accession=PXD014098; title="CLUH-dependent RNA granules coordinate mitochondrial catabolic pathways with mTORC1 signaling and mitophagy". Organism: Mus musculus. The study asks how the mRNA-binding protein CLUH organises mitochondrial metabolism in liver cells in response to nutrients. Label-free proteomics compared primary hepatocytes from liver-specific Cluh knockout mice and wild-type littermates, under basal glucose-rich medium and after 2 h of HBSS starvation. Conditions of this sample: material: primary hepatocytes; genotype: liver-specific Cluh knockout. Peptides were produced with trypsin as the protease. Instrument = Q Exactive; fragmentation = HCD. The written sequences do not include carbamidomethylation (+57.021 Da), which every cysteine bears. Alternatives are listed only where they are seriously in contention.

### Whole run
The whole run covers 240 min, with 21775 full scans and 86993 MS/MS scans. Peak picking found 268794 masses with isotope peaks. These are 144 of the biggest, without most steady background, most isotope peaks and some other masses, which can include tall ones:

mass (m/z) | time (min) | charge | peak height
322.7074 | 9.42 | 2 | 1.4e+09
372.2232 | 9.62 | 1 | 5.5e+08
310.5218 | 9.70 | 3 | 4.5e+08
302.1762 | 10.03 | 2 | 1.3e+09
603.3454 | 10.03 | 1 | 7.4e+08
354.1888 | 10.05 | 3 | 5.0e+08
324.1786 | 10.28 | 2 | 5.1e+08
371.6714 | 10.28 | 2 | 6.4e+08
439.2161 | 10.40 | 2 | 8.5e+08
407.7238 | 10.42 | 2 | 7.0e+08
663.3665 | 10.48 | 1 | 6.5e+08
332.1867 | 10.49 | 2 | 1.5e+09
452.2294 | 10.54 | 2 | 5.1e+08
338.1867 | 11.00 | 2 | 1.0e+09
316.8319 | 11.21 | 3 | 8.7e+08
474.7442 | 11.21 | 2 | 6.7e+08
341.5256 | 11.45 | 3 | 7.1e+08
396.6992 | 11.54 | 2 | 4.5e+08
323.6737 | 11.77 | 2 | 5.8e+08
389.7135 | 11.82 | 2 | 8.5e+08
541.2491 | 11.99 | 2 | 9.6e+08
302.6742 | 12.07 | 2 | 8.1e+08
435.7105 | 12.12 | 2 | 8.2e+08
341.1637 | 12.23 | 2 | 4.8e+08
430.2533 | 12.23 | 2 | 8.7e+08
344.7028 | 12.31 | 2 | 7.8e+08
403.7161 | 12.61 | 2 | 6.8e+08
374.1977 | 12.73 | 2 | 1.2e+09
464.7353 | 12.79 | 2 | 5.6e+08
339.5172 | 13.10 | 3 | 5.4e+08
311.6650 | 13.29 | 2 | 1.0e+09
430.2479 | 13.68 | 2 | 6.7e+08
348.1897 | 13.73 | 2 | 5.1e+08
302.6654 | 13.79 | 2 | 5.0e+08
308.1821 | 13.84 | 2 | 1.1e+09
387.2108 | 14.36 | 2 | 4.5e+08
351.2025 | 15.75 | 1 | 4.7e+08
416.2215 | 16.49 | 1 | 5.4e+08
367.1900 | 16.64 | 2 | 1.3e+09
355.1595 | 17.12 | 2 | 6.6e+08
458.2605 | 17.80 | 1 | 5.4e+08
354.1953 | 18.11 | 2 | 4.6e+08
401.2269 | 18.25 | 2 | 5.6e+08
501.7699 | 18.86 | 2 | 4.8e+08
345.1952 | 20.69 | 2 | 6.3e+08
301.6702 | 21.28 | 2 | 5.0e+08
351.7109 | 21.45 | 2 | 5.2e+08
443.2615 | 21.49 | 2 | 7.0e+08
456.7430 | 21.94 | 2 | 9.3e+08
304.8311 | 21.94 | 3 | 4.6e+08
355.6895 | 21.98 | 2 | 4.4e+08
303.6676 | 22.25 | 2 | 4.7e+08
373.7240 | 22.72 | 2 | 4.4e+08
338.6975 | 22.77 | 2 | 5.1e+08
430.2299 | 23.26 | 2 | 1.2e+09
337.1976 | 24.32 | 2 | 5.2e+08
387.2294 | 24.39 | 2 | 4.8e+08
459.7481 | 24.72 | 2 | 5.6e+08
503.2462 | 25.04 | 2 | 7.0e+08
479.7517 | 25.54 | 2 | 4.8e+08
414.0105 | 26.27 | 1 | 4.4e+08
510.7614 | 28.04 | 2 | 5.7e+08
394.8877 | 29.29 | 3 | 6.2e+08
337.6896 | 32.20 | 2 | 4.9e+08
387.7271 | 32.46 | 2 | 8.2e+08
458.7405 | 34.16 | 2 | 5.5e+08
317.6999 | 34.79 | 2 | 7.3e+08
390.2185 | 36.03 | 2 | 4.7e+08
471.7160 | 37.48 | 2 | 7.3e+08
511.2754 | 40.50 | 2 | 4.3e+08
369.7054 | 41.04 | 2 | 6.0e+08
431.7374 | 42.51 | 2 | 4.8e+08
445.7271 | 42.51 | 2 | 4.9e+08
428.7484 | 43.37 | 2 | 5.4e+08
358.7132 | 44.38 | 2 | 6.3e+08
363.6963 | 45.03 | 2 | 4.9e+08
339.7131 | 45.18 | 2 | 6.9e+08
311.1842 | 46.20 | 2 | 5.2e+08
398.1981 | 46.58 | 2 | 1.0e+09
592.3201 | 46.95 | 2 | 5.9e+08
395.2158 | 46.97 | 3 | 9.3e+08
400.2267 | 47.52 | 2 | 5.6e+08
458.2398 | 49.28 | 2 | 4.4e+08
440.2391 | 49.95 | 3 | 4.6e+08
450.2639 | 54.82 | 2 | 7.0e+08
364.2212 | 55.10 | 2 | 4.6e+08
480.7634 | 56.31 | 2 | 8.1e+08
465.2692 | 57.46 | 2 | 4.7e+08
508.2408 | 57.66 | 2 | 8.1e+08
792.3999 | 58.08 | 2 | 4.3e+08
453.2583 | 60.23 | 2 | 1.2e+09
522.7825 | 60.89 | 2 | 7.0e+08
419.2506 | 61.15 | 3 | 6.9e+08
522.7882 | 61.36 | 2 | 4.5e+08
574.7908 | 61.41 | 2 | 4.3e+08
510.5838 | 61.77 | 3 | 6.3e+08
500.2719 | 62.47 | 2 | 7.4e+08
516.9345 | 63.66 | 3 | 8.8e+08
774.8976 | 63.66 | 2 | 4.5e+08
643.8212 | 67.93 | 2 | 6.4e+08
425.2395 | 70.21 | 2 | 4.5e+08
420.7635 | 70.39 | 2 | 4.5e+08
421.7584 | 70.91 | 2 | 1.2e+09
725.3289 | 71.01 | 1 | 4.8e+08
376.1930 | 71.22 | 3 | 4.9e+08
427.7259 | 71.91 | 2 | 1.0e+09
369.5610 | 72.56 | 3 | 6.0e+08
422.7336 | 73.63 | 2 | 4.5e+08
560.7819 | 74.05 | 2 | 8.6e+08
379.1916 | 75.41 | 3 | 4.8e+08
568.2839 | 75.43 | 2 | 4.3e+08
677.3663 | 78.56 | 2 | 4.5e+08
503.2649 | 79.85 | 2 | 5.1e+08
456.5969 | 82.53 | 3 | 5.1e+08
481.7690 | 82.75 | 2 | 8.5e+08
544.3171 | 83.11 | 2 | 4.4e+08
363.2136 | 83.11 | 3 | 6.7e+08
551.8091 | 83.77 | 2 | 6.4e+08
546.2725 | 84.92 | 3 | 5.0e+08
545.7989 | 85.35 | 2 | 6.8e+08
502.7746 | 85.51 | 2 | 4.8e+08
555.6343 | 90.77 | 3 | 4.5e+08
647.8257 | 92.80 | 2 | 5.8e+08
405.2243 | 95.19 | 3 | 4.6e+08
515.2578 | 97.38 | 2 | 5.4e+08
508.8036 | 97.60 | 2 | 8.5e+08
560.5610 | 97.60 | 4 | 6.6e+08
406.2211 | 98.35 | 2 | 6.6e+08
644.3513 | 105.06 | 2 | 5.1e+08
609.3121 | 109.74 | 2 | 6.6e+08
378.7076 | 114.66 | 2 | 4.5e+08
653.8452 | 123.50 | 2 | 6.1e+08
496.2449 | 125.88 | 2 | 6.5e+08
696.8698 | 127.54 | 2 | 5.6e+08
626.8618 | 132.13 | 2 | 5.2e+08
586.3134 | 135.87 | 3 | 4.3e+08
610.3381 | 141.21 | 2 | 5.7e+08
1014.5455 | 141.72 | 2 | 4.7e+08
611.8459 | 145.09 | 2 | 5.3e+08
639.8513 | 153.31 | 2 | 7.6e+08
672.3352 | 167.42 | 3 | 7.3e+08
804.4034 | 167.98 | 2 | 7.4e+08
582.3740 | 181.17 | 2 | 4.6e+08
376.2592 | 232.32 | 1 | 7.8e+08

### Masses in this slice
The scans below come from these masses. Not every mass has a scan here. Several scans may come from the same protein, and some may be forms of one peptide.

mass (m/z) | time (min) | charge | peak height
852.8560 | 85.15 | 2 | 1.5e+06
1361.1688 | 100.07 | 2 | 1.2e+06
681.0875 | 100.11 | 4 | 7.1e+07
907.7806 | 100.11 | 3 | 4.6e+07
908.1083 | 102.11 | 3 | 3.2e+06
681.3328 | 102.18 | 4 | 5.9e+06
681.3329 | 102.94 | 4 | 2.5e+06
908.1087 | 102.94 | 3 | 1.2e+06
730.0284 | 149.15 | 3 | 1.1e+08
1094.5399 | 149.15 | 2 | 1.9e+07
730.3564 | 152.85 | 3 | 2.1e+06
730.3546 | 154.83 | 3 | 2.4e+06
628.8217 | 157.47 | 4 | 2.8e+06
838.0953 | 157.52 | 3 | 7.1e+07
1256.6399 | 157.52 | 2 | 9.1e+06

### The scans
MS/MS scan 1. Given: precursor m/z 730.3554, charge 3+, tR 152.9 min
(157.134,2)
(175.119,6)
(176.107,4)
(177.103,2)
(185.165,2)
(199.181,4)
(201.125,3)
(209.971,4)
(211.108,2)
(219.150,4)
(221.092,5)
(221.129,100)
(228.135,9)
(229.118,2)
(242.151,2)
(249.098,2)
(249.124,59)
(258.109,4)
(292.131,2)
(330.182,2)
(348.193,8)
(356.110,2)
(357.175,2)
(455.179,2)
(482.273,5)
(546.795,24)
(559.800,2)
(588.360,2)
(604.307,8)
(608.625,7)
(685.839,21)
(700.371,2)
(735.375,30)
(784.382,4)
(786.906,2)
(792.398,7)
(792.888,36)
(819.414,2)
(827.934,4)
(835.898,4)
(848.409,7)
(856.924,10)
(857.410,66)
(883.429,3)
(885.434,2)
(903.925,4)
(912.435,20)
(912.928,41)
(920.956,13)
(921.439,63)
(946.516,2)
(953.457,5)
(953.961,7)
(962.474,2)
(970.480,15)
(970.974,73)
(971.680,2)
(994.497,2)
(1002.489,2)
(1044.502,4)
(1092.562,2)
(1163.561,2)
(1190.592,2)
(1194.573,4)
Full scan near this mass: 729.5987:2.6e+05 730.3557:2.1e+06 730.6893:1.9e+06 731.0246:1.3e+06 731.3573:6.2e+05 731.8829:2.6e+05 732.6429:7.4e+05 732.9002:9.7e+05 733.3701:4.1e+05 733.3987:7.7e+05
Rank 1: TFVQEN[+0.9840]VYDEFVERSVAR, high
Fragment matches:
mz,ion
175.119,y1
201.125,int. VE-CO
211.108,int. VE-H2O
221.129,a2
228.135,int. VQ
229.118,int. VE
249.124,b2
258.109,int. QE
330.182,b3-H2O
348.193,b3
357.175,int. VQE
482.273,y8++
546.795,y9++
588.360,y5
604.307,y10++
685.839,y11++
700.371,y6-NH3
735.375,y12++
784.382,y13-NH3++
792.888,y13++
848.409,y14-H2O++
857.410,y14++
912.435,y15-H2O++
912.928,y15-NH3++
921.439,y15++
946.516,y8-NH3
970.974,y16++
1044.502,y17++
1190.592,y10-NH3

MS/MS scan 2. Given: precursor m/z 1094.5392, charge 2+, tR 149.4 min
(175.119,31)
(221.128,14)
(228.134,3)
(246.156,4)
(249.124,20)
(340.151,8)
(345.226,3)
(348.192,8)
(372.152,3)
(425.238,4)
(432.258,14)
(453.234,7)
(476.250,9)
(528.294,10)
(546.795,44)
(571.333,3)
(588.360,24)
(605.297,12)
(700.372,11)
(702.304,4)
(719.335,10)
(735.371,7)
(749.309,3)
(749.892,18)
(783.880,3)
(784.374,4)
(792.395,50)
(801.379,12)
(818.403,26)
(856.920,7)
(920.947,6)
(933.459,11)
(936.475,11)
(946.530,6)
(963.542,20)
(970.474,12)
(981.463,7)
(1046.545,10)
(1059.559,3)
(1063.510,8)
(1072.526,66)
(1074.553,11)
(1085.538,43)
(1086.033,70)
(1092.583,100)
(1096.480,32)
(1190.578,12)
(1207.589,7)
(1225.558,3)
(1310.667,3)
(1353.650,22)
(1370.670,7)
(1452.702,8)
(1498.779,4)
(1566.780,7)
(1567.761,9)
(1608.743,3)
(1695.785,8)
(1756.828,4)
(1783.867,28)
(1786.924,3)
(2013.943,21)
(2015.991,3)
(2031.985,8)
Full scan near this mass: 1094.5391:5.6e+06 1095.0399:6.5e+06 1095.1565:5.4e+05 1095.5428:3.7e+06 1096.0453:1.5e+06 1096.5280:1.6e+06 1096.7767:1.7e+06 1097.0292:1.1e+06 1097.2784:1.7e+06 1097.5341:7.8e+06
Compared with scan 1, this peptide measures about 0.98 Da lighter. The peaks in common include that scan's b2, b3, y1, y5, y9++ and y12++. Moved by the same mass, divided by the ion's charge: that scan's y13++ to 792.395, y14++ to 856.920, y15++ to 920.947, y16++ to 970.474.
Rank 1: TFVQENVYDEFVERSVAR, very high
Fragment matches:
mz,ion
175.119,y1
221.128,a2
228.134,int. VQ
246.156,y2
249.124,b2
345.226,y3
348.192,b3
372.152,int. QEN
432.258,y4
476.250,b4
546.795,y9++
571.333,y5-NH3
588.360,y5
605.297,b5
700.372,y6-NH3
702.304,b6-NH3
719.335,b6
735.371,y12++
783.880,y13-NH3++
792.395,y13++
801.379,b7-NH3
818.403,b7
856.920,y14++
920.947,y15++
963.542,y8
970.474,y16++
981.463,b8
1074.553,y9-H2O
1085.538,precursor-H2O++
1086.033,precursor-NH3++
1092.583,y9
1096.480,b9
1190.578,y10-NH3
1207.589,y10
1225.558,b10
1353.650,y11-NH3
1370.670,y11
1452.702,y12-NH3
1566.780,y13-NH3
1695.785,y14-NH3
1756.828,b14
2013.943,b17

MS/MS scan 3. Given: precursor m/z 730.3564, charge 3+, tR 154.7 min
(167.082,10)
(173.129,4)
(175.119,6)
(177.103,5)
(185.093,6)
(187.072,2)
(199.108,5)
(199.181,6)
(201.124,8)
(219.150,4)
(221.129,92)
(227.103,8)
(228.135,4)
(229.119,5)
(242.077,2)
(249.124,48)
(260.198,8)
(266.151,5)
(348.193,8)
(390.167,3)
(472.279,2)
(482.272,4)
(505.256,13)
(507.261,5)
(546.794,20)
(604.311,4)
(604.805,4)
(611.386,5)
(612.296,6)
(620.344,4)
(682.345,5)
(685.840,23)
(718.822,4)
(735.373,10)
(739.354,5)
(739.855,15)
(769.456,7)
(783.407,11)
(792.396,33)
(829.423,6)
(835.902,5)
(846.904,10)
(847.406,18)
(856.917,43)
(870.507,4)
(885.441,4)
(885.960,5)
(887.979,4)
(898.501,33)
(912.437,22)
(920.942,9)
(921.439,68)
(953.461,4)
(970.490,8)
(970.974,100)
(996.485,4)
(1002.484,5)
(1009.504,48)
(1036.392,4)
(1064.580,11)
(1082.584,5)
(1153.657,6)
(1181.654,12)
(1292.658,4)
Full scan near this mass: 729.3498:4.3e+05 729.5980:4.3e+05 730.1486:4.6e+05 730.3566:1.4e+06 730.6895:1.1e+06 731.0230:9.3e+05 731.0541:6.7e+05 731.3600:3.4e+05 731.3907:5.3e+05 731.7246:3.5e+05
Same precursor as scan 1, but 2 min later. A modification may sit on another residue here, which would move the fragments between the two sites. Recurring here: scan 1's y1, y8++, y9++, y10++, y11++, y12++, y15++ and y16++.
Rank 1: TFVQ[+0.9840]ENVYDEFVERSVAR, very high
Fragment matches:
mz,ion
175.119,y1
201.124,int. VQ[+0.9840]-CO
221.129,a2
229.119,int. VQ[+0.9840]
249.124,b2
348.193,b3
482.272,y8++
546.794,y9++
604.311,y10++
685.840,y11++
735.373,y12++
792.396,y13++
856.917,y14++
912.437,y15-H2O++
921.439,y15++
970.974,y16++

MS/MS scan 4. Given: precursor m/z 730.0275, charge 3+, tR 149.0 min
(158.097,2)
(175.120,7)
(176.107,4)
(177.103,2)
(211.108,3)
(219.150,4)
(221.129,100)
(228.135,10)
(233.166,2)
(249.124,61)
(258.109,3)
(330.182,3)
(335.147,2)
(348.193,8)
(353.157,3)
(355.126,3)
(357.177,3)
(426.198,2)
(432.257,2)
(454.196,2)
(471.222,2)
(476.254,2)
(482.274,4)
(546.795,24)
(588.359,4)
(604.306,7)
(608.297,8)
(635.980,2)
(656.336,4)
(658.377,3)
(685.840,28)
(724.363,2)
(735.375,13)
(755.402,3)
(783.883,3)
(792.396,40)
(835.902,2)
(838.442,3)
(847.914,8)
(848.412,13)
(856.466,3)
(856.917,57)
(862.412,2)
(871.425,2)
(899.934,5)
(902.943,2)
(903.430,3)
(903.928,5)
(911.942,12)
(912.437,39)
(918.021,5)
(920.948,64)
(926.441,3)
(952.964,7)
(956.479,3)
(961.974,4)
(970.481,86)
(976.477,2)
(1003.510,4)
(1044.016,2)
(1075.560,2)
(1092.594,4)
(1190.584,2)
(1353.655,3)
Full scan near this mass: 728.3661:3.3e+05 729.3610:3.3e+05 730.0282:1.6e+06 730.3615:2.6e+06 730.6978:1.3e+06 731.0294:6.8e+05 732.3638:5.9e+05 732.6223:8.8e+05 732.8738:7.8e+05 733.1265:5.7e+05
The same neutral mass as scan 2, at another charge and at about the same time. Shared peaks include scan 2's y4, y5, y9++, y12++, y13++, y14++, y15++ and y16++.
Rank 1: TFVQENVYDEFVERSVAR, very high
Fragment matches:
mz,ion
175.120,y1
221.129,a2
228.135,int. VQ
249.124,b2
258.109,int. QE
330.182,b3-H2O
348.193,b3
357.177,int. VQE
432.257,y4
471.222,int. VQEN
476.254,b4
482.274,y8++
546.795,y9++
588.359,y5
604.306,y10++
685.840,y11++
735.375,y12++
783.883,y13-NH3++
792.396,y13++
847.914,y14-H2O++
848.412,y14-NH3++
856.917,y14++
911.942,y15-H2O++
912.437,y15-NH3++
920.948,y15++
961.974,y16-NH3++
970.481,y16++
1044.016,y17++
1075.560,y9-NH3
1190.584,y10-NH3
1353.655,y11-NH3

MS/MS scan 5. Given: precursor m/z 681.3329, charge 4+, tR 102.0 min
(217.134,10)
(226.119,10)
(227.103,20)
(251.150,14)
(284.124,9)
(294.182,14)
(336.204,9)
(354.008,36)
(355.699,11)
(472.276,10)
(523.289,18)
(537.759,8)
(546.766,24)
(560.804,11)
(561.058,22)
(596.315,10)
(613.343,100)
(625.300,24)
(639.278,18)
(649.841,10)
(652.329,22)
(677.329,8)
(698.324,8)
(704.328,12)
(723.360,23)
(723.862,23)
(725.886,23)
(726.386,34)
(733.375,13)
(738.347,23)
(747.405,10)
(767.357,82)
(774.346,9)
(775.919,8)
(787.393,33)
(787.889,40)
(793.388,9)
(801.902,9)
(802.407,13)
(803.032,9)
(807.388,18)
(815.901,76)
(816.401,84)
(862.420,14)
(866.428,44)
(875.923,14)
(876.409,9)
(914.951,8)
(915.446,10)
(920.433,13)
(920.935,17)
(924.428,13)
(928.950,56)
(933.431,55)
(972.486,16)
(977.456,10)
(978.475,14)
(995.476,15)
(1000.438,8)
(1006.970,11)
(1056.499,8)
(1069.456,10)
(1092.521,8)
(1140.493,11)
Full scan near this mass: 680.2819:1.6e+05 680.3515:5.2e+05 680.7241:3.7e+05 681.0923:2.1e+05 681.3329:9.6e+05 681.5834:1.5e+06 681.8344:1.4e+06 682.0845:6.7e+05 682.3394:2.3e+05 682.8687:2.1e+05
Rank 1: SRVVGNPFDSRTEQGPQ[+0.9840]VDETQFK, very high
Fragment matches:
mz,ion
227.103,int. PQ[+0.9840]
284.124,int. GPQ[+0.9840]
294.182,y2
355.699,b7++
523.289,y4
537.759,y9-H2O++
546.766,y9++
596.315,b6-NH3
613.343,b6
649.841,b12-H2O++
652.329,y5
723.360,b13++
723.862,b13++ M+1
767.357,y6
787.393,b14++
787.889,b14++ M+1
807.388,b15-NH3++
815.901,b15++
816.401,b15++ M+1
866.428,y7
875.923,y15++
920.433,b17-NH3++
920.935,b17-NH3++ M+1
924.428,y16-H2O++
928.950,b17++
933.431,y16++
972.486,b9
977.456,y8-H2O
978.475,b18++
995.476,y8
1006.970,y17++
1092.521,y9

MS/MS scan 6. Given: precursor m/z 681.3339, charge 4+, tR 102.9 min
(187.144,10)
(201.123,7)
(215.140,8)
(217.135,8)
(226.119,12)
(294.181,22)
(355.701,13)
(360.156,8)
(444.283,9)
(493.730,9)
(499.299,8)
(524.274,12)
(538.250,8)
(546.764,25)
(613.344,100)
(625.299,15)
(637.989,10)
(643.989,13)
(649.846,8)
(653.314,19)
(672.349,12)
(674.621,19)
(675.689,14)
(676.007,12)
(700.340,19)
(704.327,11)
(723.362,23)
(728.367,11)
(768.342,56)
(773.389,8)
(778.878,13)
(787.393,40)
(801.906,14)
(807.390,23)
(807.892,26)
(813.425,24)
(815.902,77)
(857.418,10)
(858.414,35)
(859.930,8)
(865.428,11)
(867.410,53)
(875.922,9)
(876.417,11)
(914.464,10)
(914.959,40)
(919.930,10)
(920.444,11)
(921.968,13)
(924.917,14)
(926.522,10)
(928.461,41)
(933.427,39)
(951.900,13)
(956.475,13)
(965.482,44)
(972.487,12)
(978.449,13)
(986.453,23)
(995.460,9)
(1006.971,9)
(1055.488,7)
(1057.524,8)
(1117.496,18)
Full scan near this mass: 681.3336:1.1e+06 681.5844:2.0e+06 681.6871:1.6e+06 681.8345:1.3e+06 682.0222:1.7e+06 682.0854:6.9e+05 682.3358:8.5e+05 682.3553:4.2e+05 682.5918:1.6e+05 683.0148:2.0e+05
The same precursor as scan 5. A modification may sit on another residue here, which would move the fragments between the two sites. Recurring here: scan 5's b14++, b15++, y2, y8, y9++, y15++, y16++ and y17++.
Rank 1: SRVVGNPFDSRTEQGPQVDETQ[+0.9840]FK, high
Fragment matches:
mz,ion
226.119,int. PQ
294.181,y2
355.701,b7++
360.156,int. PFD
499.299,b5
524.274,y4
538.250,y9-NH3++
546.764,y9++
613.344,b6
653.314,y5
723.362,b13++
768.342,y6
778.878,b14-NH3++
787.393,b14++
807.390,b15-NH3++
807.892,b15-NH3++ M+1
815.902,b15++
867.410,y7
875.922,y15++
876.417,y15++ M+1
919.930,b17-NH3++
924.917,y16-NH3++
928.461,b17++
933.427,y16++
972.487,b9
978.449,y8-NH3
995.460,y8
1006.971,y17++
1055.488,y18++

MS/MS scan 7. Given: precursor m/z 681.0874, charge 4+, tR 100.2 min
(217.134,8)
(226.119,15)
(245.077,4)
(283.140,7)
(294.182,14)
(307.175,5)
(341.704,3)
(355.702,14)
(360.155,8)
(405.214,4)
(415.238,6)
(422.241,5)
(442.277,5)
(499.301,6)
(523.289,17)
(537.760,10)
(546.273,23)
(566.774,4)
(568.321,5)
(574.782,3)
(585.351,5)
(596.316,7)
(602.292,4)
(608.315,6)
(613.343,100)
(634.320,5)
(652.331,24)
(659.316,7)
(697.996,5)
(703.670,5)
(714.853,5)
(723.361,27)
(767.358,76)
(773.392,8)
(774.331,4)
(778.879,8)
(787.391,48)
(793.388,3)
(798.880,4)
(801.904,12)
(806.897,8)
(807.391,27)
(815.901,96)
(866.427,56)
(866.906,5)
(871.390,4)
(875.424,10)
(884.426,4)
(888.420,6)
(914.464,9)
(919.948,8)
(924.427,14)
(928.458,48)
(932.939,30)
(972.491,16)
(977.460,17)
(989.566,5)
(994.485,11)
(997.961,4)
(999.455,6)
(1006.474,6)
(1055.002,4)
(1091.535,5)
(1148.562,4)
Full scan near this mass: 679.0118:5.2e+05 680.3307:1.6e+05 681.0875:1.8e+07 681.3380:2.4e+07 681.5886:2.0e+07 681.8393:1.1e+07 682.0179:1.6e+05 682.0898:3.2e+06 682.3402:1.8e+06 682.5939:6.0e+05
Against scan 5, this peptide measures about 0.98 Da lighter. Recurring here: that scan's b13++, b14++, b15++, y2, y4, y5, y6 and y7. Moved by the same mass, divided by the ion's charge: that scan's b17++ to 928.458, y8 to 994.485, y9 to 1091.535, y9++ to 546.273, y15++ to 875.424.
Rank 1: SRVVGNPFDSRTEQGPQVDETQFK, very high
Fragment matches:
mz,ion
226.119,int. PQ
245.077,int. DE
283.140,int. QGP
294.182,y2
307.175,b6++
355.702,b7++
360.155,int. PFD
405.214,y3-NH3
422.241,y3
442.277,b4
499.301,b5
523.289,y4
537.760,y9-NH3++
546.273,y9++
574.782,y10++
585.351,a6
596.316,b6-NH3
608.315,b11++
613.343,b6
634.320,y5-H2O
652.331,y5
703.670,y18+++
714.853,b13-NH3++
723.361,b13++
767.358,y6
778.879,b14-NH3++
787.391,b14++
806.897,b15-H2O++
807.391,b15-NH3++
815.901,b15++
866.427,y7
866.906,y15-NH3++
875.424,y15++
919.948,b17-NH3++
924.427,y16-NH3++
928.458,b17++
932.939,y16++
972.491,b9
977.460,y8-NH3
994.485,y8
997.961,y17-NH3++
1006.474,y17++
1055.002,y18++
1091.535,y9
1148.562,y10

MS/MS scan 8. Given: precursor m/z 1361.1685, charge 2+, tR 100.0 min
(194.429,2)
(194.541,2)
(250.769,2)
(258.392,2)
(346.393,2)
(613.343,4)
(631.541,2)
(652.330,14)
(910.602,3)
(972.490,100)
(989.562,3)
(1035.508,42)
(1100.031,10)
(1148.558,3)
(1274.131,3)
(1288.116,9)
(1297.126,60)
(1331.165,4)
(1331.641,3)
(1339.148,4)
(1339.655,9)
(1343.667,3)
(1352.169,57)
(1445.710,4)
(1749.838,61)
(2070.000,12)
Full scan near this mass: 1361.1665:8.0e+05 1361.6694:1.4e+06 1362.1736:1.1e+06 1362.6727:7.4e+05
Same neutral mass as scan 7, at another charge and at about the same time. Shared peaks include scan 7's b6, b9, y5 and y10.
Rank 1: SRVVGNPFDSRTEQGPQVDETQFK, high
Fragment matches:
mz,ion
613.343,b6
652.330,y5
972.490,b9
1035.508,b19++
1100.031,b20++
1148.558,y10
1288.116,b23++
1352.169,precursor-H2O++
1445.710,b13
1749.838,y15
2070.000,b19

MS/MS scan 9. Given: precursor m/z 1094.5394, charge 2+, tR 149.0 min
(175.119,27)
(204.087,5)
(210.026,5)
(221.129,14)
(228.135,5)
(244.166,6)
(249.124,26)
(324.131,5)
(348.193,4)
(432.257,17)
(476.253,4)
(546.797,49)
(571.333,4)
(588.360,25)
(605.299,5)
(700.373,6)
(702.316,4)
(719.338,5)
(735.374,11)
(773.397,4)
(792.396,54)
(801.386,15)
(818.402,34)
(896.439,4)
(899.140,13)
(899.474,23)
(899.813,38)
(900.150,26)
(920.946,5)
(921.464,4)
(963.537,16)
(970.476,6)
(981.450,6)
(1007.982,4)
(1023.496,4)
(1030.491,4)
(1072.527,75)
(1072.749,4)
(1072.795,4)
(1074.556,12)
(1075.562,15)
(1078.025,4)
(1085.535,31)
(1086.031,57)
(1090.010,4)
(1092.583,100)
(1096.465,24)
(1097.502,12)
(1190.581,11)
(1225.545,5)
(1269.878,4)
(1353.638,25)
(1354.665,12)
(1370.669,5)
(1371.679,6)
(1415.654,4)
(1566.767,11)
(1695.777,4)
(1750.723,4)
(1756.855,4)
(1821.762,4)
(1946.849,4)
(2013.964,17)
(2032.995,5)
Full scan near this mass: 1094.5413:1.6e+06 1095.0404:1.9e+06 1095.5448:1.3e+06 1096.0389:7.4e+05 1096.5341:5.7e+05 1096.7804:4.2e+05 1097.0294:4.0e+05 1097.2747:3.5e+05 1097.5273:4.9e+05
The same precursor as scan 2 and at about the same time. Recurring here: that scan's y8, y9, y9++, y11, y12++, y13++, y15++ and y16++.
Rank 1: TFVQENVYDEFVERSVAR, very high
Fragment matches:
mz,ion
175.119,y1
221.129,a2
228.135,int. VQ
249.124,b2
348.193,b3
432.257,y4
476.253,b4
546.797,y9++
571.333,y5-NH3
588.360,y5
605.299,b5
700.373,y6-NH3
702.316,b6-NH3
719.338,b6
735.374,y12++
792.396,y13++
801.386,b7-NH3
818.402,b7
920.946,y15++
963.537,y8
970.476,y16++
1075.562,y9-NH3
1085.535,precursor-H2O++
1086.031,precursor-NH3++
1092.583,y9
1190.581,y10-NH3
1225.545,b10
1353.638,y11-NH3
1370.669,y11
1371.679,y11 M+1
1566.767,y13-NH3
2013.964,b17

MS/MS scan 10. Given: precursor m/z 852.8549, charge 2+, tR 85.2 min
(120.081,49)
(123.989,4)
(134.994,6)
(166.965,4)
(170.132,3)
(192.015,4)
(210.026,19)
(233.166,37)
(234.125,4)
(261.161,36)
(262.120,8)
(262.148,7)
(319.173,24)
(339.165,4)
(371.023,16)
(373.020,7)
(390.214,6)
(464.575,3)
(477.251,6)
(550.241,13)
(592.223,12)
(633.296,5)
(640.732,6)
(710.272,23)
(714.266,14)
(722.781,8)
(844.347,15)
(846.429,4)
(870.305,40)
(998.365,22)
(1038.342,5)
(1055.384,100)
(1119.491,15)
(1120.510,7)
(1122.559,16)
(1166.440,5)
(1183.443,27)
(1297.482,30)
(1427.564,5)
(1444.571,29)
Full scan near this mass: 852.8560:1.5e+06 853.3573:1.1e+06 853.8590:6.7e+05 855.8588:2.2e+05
Rank 1: LFFNQGQCCCAGSR, very high
Fragment matches:
mz,ion
120.081,imm F
233.166,a2
234.125,int. FN-CO
261.161,b2
262.120,int. FN
262.148,y2
319.173,y3
390.214,y4
550.241,y5
592.223,y10++
640.732,y11-NH3++
710.272,y6
714.266,y12-NH3++
722.781,y12++
844.347,precursor-NH3++
870.305,y7
998.365,y8
1055.384,y9
1183.443,y10
1297.482,y11
1444.571,y12

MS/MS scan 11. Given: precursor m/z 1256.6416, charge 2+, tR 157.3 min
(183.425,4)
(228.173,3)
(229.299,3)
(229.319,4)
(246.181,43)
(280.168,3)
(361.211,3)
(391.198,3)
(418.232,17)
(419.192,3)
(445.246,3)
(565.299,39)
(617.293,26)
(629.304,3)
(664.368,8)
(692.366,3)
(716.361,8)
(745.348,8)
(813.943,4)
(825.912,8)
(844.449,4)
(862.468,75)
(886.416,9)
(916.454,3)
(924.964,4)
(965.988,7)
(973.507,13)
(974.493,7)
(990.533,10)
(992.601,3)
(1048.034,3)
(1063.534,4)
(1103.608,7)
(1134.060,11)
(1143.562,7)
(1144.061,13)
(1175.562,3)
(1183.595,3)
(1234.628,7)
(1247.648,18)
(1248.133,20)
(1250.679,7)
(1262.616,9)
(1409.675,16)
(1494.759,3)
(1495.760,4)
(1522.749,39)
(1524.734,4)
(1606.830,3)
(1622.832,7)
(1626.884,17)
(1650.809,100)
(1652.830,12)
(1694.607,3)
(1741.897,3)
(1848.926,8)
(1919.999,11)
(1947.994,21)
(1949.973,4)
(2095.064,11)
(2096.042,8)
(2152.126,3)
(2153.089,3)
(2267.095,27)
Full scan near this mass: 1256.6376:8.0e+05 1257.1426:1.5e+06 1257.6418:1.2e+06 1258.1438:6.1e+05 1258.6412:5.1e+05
Rank 1: LLCGGGAAADRGYFIQPTVFGDVK, very high
Fragment matches:
mz,ion
228.173,y2-H2O
246.181,y2
361.211,y3
418.232,y4
419.192,int. VFGD
445.246,int. PTVF
565.299,y5
617.293,int. PTVFGD
629.304,b7
664.368,y6
813.943,y14++
825.912,b16++
844.449,y8-H2O
862.468,y8
886.416,b10
916.454,b18-NH3++
924.964,b18++
965.988,b19-NH3++
973.507,y9-NH3
974.493,b19++
990.533,y9
1048.034,b20++
1063.534,y21++
1103.608,y10
1134.060,b22++
1143.562,y22++
1144.061,y22++ M+1
1183.595,b23++
1247.648,precursor-H2O++
1248.133,precursor-NH3++
1250.679,y11
1262.616,b13
1409.675,b14
1494.759,a15
1495.760,a15 M+1
1522.749,b15
1622.832,a16
1626.884,y14
1650.809,b16
1741.897,y15
1848.926,b18
1919.999,a19
1947.994,b19
2095.064,b20
2267.095,b22

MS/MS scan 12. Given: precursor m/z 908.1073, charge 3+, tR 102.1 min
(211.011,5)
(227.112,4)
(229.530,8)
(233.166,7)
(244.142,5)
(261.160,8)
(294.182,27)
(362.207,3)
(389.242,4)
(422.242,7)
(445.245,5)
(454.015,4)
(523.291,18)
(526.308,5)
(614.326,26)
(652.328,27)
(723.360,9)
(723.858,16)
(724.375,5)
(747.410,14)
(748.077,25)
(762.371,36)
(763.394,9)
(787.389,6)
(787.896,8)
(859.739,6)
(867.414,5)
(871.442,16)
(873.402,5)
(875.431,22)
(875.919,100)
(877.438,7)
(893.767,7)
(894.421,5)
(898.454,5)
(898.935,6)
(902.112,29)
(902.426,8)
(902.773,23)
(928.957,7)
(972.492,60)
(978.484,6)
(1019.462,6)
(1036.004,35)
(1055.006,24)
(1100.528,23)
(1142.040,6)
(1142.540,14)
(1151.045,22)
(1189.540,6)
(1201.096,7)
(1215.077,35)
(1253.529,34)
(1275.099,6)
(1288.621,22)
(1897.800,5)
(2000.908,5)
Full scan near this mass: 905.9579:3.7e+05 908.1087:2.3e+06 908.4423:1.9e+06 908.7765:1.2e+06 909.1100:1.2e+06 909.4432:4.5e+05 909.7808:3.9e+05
The same neutral mass as scan 5, at another charge and at about the same time. A modification may sit on another residue here, which would move the fragments between the two sites. The peaks in common include scan 5's b17++, b18++, y2, y4 and y5.
Rank 1: SRVVGN[+0.9840]PFDSRTEQGPQVDETQFK, high
Fragment matches:
mz,ion
227.112,b2-NH3
244.142,b2
294.182,y2
422.242,y3
523.291,y4
614.326,b6
652.328,y5
723.858,b13++
787.896,b14++
875.431,y15++
902.112,precursor-H2O+++
902.426,precursor-NH3+++
928.957,b17++
978.484,b18++
1036.004,b19++
1055.006,y18++
1100.528,b20++
1142.040,b21-H2O++
1142.540,b21-NH3++
1151.045,b21++
1215.077,b22++
1288.621,b23++

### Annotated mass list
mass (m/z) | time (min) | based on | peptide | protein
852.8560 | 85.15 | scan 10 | LFFNQGQCCCAGSR | Aldh2
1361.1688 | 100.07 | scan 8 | SRVVGNPFDSRTEQGPQVDETQFK | Aldh2
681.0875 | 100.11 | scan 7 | SRVVGNPFDSRTEQGPQVDETQFK | Aldh2
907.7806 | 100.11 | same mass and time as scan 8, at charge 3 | SRVVGNPFDSRTEQGPQVDETQFK | Aldh2
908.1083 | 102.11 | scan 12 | SRVVGN[+0.9840]PFDSRTEQGPQVDETQFK | Aldh2
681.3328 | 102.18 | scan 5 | SRVVGNPFDSRTEQGPQ[+0.9840]VDETQFK | Aldh2
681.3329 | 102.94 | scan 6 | SRVVGNPFDSRTEQGPQVDETQ[+0.9840]FK | Aldh2
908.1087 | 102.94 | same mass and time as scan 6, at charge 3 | SRVVGNPFDSRTEQGPQVDETQ[+0.9840]FK | Aldh2
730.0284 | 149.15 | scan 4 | TFVQENVYDEFVERSVAR | Aldh2
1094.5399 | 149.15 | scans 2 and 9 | TFVQENVYDEFVERSVAR | Aldh2
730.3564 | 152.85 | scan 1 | TFVQEN[+0.9840]VYDEFVERSVAR | Aldh2
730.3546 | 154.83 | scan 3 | TFVQ[+0.9840]ENVYDEFVERSVAR | Aldh2
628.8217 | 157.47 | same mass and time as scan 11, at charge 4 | LLCGGGAAADRGYFIQPTVFGDVK | Aldh2
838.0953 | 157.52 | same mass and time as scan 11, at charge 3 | LLCGGGAAADRGYFIQPTVFGDVK | Aldh2
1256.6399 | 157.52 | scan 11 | LLCGGGAAADRGYFIQPTVFGDVK | Aldh2

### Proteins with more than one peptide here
- Scans 1, 2, 3, 4, 5, 6, 7, 8, 9, 10, 11 and 12: 4 peptides of Aldehyde dehydrogenase, mitochondrial (Aldh2, P47738). These scans cover residues 313-344, 347-370 and 386-409 of its 519 residues.